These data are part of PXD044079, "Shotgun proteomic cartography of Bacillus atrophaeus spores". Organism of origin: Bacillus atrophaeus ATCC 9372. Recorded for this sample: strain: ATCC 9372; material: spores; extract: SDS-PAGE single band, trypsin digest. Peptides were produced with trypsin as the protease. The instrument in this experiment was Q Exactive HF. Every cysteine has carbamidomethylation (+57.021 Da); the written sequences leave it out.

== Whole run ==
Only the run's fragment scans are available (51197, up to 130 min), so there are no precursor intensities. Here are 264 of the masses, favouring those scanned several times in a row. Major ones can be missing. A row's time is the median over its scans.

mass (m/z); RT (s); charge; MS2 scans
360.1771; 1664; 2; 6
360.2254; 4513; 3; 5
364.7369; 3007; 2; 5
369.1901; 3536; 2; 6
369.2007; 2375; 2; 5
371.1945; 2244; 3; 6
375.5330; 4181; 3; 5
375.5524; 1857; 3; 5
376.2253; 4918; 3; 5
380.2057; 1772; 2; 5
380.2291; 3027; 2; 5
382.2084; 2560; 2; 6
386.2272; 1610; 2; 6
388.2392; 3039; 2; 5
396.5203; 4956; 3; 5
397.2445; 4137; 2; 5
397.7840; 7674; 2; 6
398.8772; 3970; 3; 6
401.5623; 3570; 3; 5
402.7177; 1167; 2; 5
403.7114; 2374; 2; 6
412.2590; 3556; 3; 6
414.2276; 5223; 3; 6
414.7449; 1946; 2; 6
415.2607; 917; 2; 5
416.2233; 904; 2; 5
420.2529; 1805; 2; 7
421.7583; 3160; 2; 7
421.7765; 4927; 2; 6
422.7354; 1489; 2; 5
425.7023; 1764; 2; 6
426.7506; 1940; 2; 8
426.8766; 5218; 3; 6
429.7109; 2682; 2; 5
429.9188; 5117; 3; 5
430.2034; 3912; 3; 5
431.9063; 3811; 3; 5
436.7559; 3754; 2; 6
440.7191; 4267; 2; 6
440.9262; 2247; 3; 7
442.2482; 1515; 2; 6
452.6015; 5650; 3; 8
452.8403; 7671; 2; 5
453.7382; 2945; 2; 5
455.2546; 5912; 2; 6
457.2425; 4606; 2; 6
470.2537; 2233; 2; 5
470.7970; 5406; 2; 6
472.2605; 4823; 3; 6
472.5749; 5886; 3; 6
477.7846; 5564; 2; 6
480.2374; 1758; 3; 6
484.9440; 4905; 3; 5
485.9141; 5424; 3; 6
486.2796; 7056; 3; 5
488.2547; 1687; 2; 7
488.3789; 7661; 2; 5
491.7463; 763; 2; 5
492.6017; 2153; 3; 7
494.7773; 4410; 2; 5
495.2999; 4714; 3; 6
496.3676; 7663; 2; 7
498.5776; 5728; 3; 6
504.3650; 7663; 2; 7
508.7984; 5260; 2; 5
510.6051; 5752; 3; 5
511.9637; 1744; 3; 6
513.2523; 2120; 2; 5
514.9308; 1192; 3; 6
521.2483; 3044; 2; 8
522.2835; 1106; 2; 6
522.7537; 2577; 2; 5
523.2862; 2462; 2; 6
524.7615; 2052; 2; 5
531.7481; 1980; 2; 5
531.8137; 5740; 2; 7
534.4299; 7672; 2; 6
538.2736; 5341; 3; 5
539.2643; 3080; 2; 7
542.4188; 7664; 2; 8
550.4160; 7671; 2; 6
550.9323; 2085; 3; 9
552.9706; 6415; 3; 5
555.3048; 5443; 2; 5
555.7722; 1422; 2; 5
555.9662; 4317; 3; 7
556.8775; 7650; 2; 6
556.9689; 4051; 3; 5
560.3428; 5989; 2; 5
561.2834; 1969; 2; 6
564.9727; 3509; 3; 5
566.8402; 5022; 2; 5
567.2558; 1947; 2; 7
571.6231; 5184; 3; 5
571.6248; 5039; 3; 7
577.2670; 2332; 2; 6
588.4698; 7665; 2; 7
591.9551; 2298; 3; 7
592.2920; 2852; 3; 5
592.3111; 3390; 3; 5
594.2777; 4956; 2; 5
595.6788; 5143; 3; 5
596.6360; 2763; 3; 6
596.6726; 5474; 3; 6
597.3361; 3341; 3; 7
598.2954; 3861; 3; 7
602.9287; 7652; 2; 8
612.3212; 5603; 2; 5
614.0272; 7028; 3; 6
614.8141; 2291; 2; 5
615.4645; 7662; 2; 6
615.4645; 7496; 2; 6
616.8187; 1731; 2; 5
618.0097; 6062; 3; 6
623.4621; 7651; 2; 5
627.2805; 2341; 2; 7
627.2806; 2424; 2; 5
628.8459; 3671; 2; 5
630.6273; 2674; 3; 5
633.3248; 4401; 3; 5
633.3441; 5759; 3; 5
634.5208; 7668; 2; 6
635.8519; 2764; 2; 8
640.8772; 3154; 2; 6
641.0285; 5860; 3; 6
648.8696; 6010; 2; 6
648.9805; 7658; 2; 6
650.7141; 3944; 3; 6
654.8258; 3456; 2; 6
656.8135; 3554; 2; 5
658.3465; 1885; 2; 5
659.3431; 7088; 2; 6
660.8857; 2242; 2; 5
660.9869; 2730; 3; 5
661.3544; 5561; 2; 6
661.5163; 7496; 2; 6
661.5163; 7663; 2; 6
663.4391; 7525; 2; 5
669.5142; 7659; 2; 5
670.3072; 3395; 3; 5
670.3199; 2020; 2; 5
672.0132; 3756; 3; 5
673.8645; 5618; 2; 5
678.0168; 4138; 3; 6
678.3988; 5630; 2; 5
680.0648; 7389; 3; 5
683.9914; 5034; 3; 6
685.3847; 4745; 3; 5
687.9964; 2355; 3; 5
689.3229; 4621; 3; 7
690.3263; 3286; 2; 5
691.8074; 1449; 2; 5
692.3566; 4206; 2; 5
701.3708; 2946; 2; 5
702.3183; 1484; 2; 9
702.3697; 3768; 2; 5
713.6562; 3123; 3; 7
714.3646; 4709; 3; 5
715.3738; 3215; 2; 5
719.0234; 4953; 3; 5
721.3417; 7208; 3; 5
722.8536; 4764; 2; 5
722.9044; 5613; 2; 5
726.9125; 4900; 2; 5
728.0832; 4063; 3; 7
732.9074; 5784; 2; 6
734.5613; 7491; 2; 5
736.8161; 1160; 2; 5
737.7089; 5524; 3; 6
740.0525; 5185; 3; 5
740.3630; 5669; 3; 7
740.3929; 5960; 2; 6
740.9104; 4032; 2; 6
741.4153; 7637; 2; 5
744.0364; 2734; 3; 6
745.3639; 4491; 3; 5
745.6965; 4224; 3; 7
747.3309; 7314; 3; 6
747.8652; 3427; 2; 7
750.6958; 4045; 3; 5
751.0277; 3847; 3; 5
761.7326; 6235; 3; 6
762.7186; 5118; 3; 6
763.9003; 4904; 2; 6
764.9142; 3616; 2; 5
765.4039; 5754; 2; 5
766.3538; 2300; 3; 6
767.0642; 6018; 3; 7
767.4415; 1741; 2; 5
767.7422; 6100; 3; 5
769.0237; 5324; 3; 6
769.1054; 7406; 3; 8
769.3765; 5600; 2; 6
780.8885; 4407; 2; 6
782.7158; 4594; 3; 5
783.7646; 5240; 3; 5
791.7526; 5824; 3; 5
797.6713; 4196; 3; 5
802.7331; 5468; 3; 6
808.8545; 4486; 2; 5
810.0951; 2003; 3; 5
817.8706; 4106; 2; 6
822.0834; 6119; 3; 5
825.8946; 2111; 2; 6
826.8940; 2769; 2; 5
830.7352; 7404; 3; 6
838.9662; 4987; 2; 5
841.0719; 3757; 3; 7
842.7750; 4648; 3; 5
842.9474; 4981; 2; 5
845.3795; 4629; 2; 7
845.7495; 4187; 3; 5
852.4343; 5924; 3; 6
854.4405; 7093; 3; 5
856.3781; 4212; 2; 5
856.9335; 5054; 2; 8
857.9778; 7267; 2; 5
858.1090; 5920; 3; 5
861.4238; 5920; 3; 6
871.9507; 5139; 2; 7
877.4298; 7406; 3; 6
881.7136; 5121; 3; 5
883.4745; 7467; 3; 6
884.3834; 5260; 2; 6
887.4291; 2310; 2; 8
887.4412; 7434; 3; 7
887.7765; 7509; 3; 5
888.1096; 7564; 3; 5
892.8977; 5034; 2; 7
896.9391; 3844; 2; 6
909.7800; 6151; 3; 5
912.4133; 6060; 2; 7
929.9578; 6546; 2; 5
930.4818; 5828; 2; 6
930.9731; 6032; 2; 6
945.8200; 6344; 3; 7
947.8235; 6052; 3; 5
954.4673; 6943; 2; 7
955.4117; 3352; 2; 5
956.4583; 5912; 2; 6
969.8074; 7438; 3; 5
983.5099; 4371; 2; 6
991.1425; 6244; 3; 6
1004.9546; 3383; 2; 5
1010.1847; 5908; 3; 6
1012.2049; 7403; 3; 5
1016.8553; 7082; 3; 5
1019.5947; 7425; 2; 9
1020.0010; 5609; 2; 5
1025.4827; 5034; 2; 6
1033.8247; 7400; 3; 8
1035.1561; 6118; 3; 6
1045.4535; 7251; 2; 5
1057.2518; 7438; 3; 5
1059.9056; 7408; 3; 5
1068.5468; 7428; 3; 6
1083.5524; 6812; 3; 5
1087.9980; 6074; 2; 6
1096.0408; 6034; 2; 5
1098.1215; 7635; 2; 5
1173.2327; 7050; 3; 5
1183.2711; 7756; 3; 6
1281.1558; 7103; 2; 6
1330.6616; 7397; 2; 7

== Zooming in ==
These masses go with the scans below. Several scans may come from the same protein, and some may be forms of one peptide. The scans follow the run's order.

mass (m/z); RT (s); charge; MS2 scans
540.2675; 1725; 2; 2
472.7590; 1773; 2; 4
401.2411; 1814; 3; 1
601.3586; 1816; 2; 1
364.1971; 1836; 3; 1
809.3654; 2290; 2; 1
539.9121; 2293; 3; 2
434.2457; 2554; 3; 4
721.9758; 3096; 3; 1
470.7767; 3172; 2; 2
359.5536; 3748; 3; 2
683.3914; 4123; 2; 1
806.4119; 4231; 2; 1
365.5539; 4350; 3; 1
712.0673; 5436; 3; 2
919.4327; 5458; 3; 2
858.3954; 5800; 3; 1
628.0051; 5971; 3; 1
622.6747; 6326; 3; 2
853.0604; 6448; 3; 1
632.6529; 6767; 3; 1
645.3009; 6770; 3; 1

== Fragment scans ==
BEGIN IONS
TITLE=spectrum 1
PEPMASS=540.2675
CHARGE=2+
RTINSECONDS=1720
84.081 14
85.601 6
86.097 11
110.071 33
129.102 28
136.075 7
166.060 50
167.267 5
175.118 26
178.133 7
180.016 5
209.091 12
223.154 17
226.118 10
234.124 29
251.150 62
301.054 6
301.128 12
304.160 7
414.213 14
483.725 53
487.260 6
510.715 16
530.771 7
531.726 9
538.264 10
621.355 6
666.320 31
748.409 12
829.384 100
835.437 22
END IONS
Best candidate: IHYQAYER (prob. 99%)
Explained peaks: 829.384 y6, 251.150 b2, 483.725 y7++, 110.071 imm. H, 666.320 y5, 175.118 y1, 223.154 a2, 414.213 b3, 301.128 int HY, 86.097 imm. L/I, 538.264 y4, 136.075 imm. Y, 304.160 y2

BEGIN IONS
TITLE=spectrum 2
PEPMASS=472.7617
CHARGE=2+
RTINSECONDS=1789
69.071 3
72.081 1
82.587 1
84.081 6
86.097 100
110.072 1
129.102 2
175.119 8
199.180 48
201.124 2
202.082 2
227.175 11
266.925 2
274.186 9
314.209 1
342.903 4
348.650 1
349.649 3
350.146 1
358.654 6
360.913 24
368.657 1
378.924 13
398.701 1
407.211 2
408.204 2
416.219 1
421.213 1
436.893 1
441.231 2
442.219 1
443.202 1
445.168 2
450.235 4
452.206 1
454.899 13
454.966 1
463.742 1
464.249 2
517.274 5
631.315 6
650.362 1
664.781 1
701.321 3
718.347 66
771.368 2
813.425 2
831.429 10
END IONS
Best candidate: ILSNNEVR (prob. 99%)
Explained peaks: 86.097 imm. L/I, 718.347 y6, 199.180 a2, 227.175 b2, 831.429 y7, 274.186 y2, 175.119 y1, 631.315 y5, 517.274 y4, 701.321 y6-NH3, 445.168 int SNNE, 201.124 int LS, 202.082 int SN, 813.425 y7-H2O, 464.249 prec-NH3++, 407.211 y7-H2O++, 314.209 b3, 416.219 y7++, 72.081 imm. V

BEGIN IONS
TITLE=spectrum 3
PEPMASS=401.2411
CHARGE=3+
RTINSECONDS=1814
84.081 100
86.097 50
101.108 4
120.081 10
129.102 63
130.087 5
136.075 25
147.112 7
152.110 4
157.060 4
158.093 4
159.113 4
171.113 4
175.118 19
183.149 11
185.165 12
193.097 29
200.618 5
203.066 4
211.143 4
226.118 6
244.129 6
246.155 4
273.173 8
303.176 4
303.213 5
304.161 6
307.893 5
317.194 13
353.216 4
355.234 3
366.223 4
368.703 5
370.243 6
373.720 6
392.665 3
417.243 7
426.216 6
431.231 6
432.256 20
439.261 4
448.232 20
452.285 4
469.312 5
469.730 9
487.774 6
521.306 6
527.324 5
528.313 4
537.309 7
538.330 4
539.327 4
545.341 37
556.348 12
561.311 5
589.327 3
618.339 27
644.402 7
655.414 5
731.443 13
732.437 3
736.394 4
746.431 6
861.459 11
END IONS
Best candidate: KVIDKGLMAAR (prob. 99%)
Explained peaks: 84.081 imm. K-NH3, 86.097 imm. L/I, 618.339 y6, 448.232 y4, 175.118 y1, 317.194 y3, 861.459 y8, 537.309 y10++, 487.774 y9++, 431.231 y8++, 373.720 y7++, 746.431 y7, 561.311 y5, 101.108 a1, 211.143 b2-NH3, 158.093 y1-NH3, 246.155 y2
Likely interfering peptide: KQLVSVIERK (3+), giving 147.112 y1, 303.213 y2, 370.243 b3, 432.256 y3, 469.312 b4, 545.341 y4, 556.348 b5, 655.414 b6, 731.443 y6

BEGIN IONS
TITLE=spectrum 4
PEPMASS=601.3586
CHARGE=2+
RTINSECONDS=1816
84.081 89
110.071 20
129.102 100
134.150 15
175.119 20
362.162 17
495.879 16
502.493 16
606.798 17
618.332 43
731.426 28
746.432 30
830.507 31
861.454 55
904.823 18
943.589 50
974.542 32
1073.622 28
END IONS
The same neutral mass as scan 3, at another charge and at about the same time. Shared peaks include scan 3's y1, y6, y7 and y8.
Best candidate: KVIDKGLMAAR (prob. 99%)
Explained peaks: 84.081 imm. K-NH3, 861.454 y8, 618.332 y6, 974.542 y9, 746.432 y7, 1073.622 y10, 175.119 y1

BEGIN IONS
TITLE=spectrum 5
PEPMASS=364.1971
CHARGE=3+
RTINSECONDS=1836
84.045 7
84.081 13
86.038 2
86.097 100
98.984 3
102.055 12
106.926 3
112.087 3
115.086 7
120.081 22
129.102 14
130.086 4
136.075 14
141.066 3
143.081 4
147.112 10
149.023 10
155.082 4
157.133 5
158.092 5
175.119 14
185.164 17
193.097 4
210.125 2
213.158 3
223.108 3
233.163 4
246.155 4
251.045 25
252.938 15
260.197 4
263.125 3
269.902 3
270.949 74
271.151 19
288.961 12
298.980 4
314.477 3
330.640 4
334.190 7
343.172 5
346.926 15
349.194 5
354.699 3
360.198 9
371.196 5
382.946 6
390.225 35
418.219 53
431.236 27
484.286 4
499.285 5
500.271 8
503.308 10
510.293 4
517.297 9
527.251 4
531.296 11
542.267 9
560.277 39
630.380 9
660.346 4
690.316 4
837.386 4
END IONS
Best candidate: RNFIEANAR (prob. 99%)
Explained peaks: 86.097 imm. L/I, 418.219 b3, 560.277 y5, 390.225 a3, 431.236 y4, 120.081 imm. F, 271.151 b2, 175.119 y1, 102.055 imm. E, 542.267 y5-H2O, 360.198 y3, 84.045 imm. E-H2O, 158.092 y1-NH3, 343.172 y3-NH3, 246.155 y2, 660.346 b5, 112.087 imm. R-NH3

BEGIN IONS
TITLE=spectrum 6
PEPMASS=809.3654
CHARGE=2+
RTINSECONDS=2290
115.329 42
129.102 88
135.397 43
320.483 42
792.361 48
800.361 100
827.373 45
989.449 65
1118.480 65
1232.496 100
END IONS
Best candidate: EQKNEYCYEGGIK (prob. 90%)
Explained peaks: 800.361 prec-H2O++, 129.102 y1-H2O, 1118.480 y9, 989.449 y8, 792.361 b6

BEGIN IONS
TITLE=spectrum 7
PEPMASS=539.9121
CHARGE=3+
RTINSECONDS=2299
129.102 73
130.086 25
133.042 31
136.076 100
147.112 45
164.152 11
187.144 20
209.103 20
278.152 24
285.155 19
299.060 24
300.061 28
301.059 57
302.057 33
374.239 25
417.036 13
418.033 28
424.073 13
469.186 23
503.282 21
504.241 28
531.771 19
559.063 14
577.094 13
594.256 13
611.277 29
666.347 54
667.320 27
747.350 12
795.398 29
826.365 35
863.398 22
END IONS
Best candidate: EQKNEYCYEGGIK (prob. 90%)
Explained peaks: 136.076 imm. Y, 129.102 y1-H2O, 666.347 y6, 147.112 y1, 826.365 y7, 133.042 imm. C(cam), 611.277 b5-H2O, 130.086 y1-NH3, 374.239 y4, 503.282 y5

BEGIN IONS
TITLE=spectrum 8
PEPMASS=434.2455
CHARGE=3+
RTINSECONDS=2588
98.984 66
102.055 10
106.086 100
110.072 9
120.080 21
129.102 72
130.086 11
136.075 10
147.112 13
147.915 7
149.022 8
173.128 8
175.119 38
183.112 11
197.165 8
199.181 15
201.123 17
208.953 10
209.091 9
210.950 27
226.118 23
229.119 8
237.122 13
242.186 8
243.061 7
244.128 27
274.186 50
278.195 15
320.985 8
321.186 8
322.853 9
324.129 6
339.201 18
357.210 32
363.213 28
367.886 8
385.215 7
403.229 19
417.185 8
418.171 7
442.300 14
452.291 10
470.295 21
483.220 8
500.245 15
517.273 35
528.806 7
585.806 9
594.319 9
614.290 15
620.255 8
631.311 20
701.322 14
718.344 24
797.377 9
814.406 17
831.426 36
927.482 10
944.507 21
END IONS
Against scan 2, this peptide measures about 356.21 Da heavier. Recurring here: that scan's y1, y2, y4, y5, y6 and y7. Shifted by that mass, divided by the ion's charge: that scan's y7++ to 594.319 (y10++ here).
Best candidate: LDKILSNNEVR (prob. 99%)
Explained peaks: 274.186 y2, 175.119 y1, 831.426 y7, 517.273 y4, 357.210 b3, 244.128 int DK, 718.344 y6, 944.507 y8, 470.295 b4, 631.311 y5, 403.229 y3, 339.201 b3-H2O, 814.406 y7-NH3, 201.123 a2, 500.245 y4-NH3, 614.290 y5-NH3, 442.300 a4, 701.322 y6-NH3, 452.291 b4-H2O, 927.482 y8-NH3, 102.055 imm. E, 585.806 y10-NH3++, 594.319 y10++, 229.119 b2, 242.186 int KI, 385.215 y3-H2O

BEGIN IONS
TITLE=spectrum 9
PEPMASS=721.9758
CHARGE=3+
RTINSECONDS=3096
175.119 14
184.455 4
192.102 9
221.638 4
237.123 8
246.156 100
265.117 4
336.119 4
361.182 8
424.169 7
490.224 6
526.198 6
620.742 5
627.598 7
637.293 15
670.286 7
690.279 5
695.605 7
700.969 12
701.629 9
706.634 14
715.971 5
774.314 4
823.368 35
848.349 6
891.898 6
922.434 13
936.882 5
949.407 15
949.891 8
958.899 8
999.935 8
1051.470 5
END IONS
Best candidate: no confident match

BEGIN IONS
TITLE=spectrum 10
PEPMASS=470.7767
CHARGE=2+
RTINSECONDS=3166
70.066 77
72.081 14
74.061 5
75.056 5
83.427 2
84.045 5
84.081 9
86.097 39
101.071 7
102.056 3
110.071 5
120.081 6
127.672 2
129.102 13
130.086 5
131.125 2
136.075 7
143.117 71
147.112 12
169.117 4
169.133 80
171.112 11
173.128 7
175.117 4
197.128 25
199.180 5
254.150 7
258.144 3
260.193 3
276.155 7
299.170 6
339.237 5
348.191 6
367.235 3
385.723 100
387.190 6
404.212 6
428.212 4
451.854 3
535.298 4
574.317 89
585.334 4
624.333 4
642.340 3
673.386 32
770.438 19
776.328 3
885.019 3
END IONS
Best candidate: GIPVGIQEK (prob. 99%)
Explained peaks: 385.723 y7++, 574.317 y5, 169.133 int PV-CO, 70.066 imm. P, 143.117 a2, 86.097 imm. L/I, 673.386 y6, 197.128 int PV, 770.438 y7, 72.081 imm. V, 129.102 y1-H2O, 147.112 y1, 171.112 b2, 84.081 imm. K-NH3, 254.150 int PVG, 276.155 y2, 101.071 imm. Q, 387.190 y3-NH3, 404.212 y3, 299.170 int GIQ, 339.237 a4, 130.086 y1-NH3, 84.045 imm. E-H2O, 624.333 int PVGIQE, 428.212 int GIQE, 102.056 imm. E, 258.144 y2-H2O, 367.235 b4

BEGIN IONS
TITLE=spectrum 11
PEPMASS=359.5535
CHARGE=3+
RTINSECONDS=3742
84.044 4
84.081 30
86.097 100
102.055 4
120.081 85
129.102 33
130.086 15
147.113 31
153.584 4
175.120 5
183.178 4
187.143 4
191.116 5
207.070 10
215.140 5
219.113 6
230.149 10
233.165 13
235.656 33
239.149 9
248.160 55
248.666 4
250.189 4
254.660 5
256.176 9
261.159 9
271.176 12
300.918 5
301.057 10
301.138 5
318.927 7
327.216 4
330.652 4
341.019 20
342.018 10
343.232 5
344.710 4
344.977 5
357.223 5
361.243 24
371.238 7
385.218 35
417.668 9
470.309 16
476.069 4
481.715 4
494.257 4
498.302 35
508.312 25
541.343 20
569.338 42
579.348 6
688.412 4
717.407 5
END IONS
Best candidate: VRELAFLTK (prob. 99%)
Explained peaks: 86.097 imm. L/I, 120.081 b2-NH3++, 248.160 y2, 569.338 b5, 498.302 b4, 385.218 b3, 129.102 y1-H2O, 147.113 y1, 84.081 imm. K-NH3, 508.312 y4, 361.243 y3, 541.343 a5, 470.309 a4, 130.086 y1-NH3, 233.165 int FL-CO, 230.149 y2-H2O, 261.159 int FL, 256.176 b2, 239.149 b2-NH3, 579.348 y5, 219.113 int AF, 343.232 y3-H2O, 254.660 y4++, 191.116 int AF-CO, 215.140 int LT, 357.223 a3, 102.055 imm. E, 187.143 int LT-CO, 84.044 imm. E-H2O

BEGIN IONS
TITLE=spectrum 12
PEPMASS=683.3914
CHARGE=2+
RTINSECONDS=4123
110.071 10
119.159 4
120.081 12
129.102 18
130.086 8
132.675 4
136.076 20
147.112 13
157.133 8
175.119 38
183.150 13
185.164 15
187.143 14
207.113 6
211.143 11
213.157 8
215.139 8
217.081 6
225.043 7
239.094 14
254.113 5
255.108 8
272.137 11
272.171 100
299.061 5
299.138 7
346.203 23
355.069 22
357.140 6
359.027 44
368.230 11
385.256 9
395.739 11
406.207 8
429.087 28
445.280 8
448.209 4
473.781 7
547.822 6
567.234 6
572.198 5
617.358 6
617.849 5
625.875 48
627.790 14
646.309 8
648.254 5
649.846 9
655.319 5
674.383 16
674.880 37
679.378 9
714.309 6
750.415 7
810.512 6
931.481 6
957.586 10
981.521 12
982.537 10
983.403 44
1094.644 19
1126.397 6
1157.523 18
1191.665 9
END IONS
Best candidate: DRHFQAILPLR (prob. 99%)
Explained peaks: 625.875 y10++, 175.119 y1, 674.880 prec-NH3++, 1094.644 y9, 674.383 prec-H2O++, 981.521 b8, 120.081 imm. F, 368.230 y3-NH3, 272.137 b2, 957.586 y8, 110.071 imm. H, 1191.665 b10, 385.256 y3, 255.108 b2-NH3, 810.512 y7, 617.358 y10-NH3++, 547.822 y9++

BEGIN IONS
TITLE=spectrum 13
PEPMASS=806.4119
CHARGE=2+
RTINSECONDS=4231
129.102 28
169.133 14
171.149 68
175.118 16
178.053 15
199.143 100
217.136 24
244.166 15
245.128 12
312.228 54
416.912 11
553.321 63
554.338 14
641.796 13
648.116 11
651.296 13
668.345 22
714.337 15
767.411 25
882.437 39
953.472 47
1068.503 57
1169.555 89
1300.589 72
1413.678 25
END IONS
Best candidate: VVIMTDADVDGAHIR (prob. 99%)
Explained peaks: 199.143 b2, 1169.555 y11, 1300.589 y12, 171.149 a2, 553.321 y5, 1068.503 y10, 312.228 b3, 953.472 y9, 882.437 y8, 1413.678 y13, 767.411 y7, 668.345 y6, 175.118 y1, 641.796 y12-H2O++

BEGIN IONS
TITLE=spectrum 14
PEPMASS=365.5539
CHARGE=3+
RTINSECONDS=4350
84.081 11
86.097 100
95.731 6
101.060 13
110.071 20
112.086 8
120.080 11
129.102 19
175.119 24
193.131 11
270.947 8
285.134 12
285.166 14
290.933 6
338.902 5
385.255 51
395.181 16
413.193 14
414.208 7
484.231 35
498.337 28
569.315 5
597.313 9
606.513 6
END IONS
Best candidate: HFQAILPLR (prob. 99%)
Explained peaks: 86.097 imm. L/I, 385.255 y3, 484.231 b4, 498.337 y4, 175.119 y1, 110.071 imm. H, 395.181 b3-H2O, 413.193 b3, 285.134 b2, 193.131 y3++, 120.080 imm. F, 597.313 b5, 112.086 imm. R-NH3, 569.315 a5

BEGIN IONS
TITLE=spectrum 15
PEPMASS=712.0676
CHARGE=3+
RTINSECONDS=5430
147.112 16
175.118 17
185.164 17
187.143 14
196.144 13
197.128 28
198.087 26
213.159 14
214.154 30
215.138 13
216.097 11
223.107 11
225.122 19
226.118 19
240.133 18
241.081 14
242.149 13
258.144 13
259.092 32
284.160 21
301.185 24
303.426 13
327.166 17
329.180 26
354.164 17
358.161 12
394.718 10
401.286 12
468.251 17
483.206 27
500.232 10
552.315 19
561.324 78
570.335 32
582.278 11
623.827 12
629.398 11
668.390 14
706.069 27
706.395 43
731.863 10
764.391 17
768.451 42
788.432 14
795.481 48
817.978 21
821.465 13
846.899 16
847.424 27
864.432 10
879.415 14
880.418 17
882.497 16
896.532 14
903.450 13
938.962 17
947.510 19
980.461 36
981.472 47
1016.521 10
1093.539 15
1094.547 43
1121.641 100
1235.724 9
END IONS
Best candidate: QLEEVLSTLPQTPKPGLQR (prob. 99%)
Explained peaks: 1121.641 y10, 561.324 y10++, 795.481 y7, 706.395 prec-NH3+++, 768.451 y14++, 259.092 int EE, 570.335 y5, 214.154 a2, 197.128 int TL-H2O, 706.069 prec-H2O+++, 483.206 b4-NH3, 817.978 y15++, 225.122 b2-NH3, 552.315 y10-H2O++, 226.118 int PQ, 185.164 int VL-CO, 327.166 int PQT, 175.118 y1, 354.164 b3-NH3, 882.497 y16++, 241.081 int EE-H2O, 668.390 y12++, 213.159 int VL, 187.143 int TL-CO, 896.532 y8, 242.149 b2, 215.138 int TL, 358.161 int EEV, 582.278 b5-NH3, 500.232 b4

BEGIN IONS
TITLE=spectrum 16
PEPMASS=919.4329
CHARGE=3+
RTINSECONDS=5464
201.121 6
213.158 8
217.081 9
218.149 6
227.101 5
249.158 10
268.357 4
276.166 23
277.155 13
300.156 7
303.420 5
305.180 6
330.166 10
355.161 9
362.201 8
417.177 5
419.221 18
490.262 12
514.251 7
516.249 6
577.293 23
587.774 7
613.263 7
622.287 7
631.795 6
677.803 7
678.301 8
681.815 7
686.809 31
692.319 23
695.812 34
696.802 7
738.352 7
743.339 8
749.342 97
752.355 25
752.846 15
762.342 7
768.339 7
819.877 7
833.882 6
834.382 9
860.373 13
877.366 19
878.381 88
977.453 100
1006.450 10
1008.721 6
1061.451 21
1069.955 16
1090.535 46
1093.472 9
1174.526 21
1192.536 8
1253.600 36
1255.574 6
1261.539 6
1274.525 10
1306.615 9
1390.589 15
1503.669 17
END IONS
Best candidate: LADCSSKDPSISELYIVEGDSAGGSAK (prob. 99%)
Explained peaks: 977.453 y11, 749.342 y9, 878.381 y10, 1090.535 y12, 1253.600 y13, 695.812 b13++, 686.809 b13-H2O++, 752.355 b14++, 577.293 y7, 692.319 y8, 1174.526 b11, 1061.451 b10, 877.366 b8, 419.221 y5, 1390.589 b13, 277.155 int LY, 860.373 y10-H2O, 490.262 y6, 249.158 int LY-CO, 330.166 int ISE, 217.081 int SE, 834.382 b15++ isotope, 362.201 y4, 743.339 b14-H2O++, 213.158 int IV, 300.156 b3, 622.287 b12-H2O++, 587.774 b11++, 762.342 b7, 514.251 int PSISE, 833.882 b15++, 218.149 y2, 305.180 y3, 201.121 y2-NH3

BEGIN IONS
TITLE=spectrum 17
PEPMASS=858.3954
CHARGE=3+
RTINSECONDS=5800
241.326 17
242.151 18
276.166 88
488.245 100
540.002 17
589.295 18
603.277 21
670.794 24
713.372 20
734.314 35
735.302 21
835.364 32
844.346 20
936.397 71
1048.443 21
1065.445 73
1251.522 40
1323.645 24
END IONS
Best candidate: YKGLGEM(ox)NATQLWETTMDPDTR (prob. 90%)
Explained peaks: 488.245 y4, 276.166 y2, 1065.445 y9, 936.397 y8, 1251.522 y10, 734.314 y6, 835.364 y7, 603.277 y5, 1048.443 y9-NH3, 242.151 int QL

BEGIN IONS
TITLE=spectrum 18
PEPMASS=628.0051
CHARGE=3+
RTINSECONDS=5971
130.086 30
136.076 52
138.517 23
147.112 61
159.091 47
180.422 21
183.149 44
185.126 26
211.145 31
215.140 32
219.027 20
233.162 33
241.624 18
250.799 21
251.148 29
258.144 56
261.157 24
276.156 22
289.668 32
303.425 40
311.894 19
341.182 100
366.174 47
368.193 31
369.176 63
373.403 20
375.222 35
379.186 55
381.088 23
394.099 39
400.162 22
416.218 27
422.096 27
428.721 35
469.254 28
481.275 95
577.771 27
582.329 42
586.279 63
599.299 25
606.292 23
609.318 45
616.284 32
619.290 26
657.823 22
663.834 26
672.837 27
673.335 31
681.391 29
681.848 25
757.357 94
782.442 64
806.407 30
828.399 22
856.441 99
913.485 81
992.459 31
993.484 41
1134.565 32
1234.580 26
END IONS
Best candidate: M(ox)GRPAVEVIMTVLHAGGK (prob. 99%)
Explained peaks: 856.441 b8, 757.357 b7, 913.485 y9, 782.442 y8, 147.112 y1, 379.186 b7++, 582.329 y6, 428.721 b8++, 130.086 y1-NH3, 681.391 y7, 469.254 y5, 261.157 y3

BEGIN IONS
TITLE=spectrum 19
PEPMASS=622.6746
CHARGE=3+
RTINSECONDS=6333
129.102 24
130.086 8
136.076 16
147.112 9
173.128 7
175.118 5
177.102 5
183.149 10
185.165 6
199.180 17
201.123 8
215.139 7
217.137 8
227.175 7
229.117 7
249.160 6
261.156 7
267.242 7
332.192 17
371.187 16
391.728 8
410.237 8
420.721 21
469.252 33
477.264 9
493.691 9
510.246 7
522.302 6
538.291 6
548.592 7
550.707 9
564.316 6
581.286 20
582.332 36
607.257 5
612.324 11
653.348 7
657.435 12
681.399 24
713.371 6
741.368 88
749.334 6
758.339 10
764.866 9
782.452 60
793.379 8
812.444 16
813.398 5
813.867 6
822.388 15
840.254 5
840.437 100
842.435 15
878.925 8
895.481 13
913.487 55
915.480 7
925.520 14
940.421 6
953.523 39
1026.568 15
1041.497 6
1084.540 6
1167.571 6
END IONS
Against scan 18, the neutral mass is about 15.99 Da lighter. Recurring here: that scan's y1, y3, y5, y6, y7, y8 and y9. Shifted by that mass, divided by the ion's charge: that scan's b7 to 741.368, b7++ to 371.187, b8 to 840.437, b8++ to 420.721.
Best candidate: MGRPAVEVIMTVLHAGGK (prob. 99%)
Explained peaks: 840.437 b8, 741.368 b7, 782.452 y8, 913.487 y9, 953.523 b9, 582.332 y6, 469.252 y5, 129.102 y1-H2O, 681.399 y7, 420.721 b8++, 332.192 y4, 371.187 b7++, 812.444 a8, 1026.568 y10, 925.520 a9, 895.481 y9-H2O, 612.324 b6, 147.112 y1, 477.264 b9++, 201.123 int TV, 130.086 y1-NH3, 391.728 y8++, 261.156 y3, 173.128 int TV-CO, 229.117 int VE, 713.371 a7

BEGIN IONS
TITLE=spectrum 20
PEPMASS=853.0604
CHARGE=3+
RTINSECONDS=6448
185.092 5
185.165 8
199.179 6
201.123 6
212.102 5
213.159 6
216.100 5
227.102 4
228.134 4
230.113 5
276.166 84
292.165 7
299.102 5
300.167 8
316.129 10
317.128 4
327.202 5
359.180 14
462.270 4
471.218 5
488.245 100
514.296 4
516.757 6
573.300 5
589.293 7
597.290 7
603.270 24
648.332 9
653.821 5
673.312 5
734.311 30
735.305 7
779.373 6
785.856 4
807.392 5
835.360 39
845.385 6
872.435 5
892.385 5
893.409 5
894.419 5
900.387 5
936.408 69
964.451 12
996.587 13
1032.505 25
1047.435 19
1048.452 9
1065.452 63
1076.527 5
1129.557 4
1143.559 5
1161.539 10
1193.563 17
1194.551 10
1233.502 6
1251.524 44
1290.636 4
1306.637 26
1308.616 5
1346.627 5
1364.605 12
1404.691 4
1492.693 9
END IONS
Relative to scan 17, this peptide measures about 16.01 Da lighter. Recurring here: scan 17's y2, y4, y5, y6, y7, y8, y9 and y10.
Best candidate: YKGLGEMNATQLWETTMDPDTR (prob. 99%)
Explained peaks: 488.245 y4, 276.166 y2, 936.408 y8, 1065.452 y9, 1251.524 y10, 835.360 y7, 734.311 y6, 1306.637 b12, 603.270 y5, 1047.435 y9-H2O, 1193.563 b11, 1364.605 y11, 964.451 b9, 316.129 int WE, 1048.452 y18++, 648.332 b6, 597.290 b11++, 292.165 b2, 1233.502 y10-H2O, 779.373 b7, 212.102 int TQ-H2O, 894.419 b8 isotope, 653.821 b12++, 230.113 int TQ, 893.409 b8, 471.218 y4-NH3, 462.270 b4, 228.134 int GLG, 317.128 int MNA

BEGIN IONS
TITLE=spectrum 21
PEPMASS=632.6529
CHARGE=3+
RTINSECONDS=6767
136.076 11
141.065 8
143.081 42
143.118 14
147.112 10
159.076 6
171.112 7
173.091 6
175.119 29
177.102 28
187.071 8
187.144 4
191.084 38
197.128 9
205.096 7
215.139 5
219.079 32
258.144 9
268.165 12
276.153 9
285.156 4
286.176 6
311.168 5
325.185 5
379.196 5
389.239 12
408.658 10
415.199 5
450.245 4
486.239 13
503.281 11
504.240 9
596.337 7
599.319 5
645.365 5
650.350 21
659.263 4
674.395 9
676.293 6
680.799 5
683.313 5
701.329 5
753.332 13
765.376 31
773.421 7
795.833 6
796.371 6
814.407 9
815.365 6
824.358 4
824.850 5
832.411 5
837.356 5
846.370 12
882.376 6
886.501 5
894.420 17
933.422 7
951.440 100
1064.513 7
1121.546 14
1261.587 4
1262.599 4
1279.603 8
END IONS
Best candidate: SMITALGTGIGEDFNLEK (prob. 99%)
Explained peaks: 951.440 y8, 191.084 a2, 219.079 b2, 765.376 y6, 650.350 y5, 894.420 y7, 1121.546 y10, 143.118 int LG-CO, 486.239 b5-H2O, 268.165 int ITA-H2O, 389.239 y3, 503.281 y4, 147.112 y1, 814.407 b9-H2O, 197.128 int IT-H2O, 276.153 y2, 258.144 y2-H2O, 504.240 b5, 187.071 int GE, 141.065 int GT-H2O, 1279.603 y12, 933.422 y8-H2O, 1064.513 y9, 171.112 int LG, 286.176 int ITA, 173.091 int TA, 159.076 int GT, 832.411 b9, 215.139 int IT, 599.319 b6-H2O, 415.199 b4-H2O, 187.144 int IT-CO, 1262.599 y12-NH3, 1261.587 y12-H2O

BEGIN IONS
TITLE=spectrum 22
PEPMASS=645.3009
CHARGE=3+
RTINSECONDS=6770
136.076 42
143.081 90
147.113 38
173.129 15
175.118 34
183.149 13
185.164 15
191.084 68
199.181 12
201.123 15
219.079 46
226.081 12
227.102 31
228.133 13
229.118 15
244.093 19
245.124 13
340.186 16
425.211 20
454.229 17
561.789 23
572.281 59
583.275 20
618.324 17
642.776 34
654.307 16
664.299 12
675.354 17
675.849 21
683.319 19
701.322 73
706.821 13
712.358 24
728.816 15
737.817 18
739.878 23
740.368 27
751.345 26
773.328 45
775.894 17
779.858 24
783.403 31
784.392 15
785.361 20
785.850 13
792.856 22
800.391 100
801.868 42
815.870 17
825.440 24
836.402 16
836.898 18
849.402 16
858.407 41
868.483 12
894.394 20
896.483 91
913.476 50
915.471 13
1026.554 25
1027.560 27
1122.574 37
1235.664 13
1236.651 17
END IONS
Best candidate: none found

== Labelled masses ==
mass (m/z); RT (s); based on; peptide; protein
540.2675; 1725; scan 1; IHYQAYER; gyrB
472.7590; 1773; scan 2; ILSNNEVR; gyrB
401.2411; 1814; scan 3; KVIDKGLMAAR; gyrB
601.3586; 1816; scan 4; KVIDKGLMAAR; gyrB
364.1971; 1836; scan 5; RNFIEANAR; gyrB
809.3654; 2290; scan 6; EQKNEYCYEGGIK; gyrB
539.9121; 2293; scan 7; EQKNEYCYEGGIK; gyrB
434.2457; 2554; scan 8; LDKILSNNEVR; gyrB
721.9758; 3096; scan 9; unknown; -
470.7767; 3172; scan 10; GIPVGIQEK; gyrB
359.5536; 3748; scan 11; VRELAFLTK; gyrB
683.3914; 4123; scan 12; DRHFQAILPLR; gyrB
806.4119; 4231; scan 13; VVIMTDADVDGAHIR; gyrB
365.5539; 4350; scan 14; HFQAILPLR; gyrB
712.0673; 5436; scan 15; QLEEVLSTLPQTPKPGLQR; gyrB
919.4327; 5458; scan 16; LADCSSKDPSISELYIVEGDSAGGSAK; gyrB
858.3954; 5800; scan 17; YKGLGEM(ox)NATQLWETTMDPDTR; gyrB
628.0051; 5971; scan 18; M(ox)GRPAVEVIMTVLHAGGK; gyrB
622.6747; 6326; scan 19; MGRPAVEVIMTVLHAGGK; gyrB
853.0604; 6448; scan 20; YKGLGEMNATQLWETTMDPDTR; gyrB
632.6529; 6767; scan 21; SMITALGTGIGEDFNLEK; gyrB
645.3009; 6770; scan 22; unknown; -

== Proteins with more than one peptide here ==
- Scans 1, 2, 3, 4, 5, 6, 7, 8, 10, 11, 12, 13, 14, 15, 16, 17, 18, 19, 20 and 21: 16 peptides of DNA gyrase subunit B (gyrB, A0ABN3ZGD7). These scans cover residues 79-105, 142-149, 193-201, 215-227, 374-384, 411-437, 441-451, 462-490, 496-510, 554-594 and 623-631 of its 638 residues.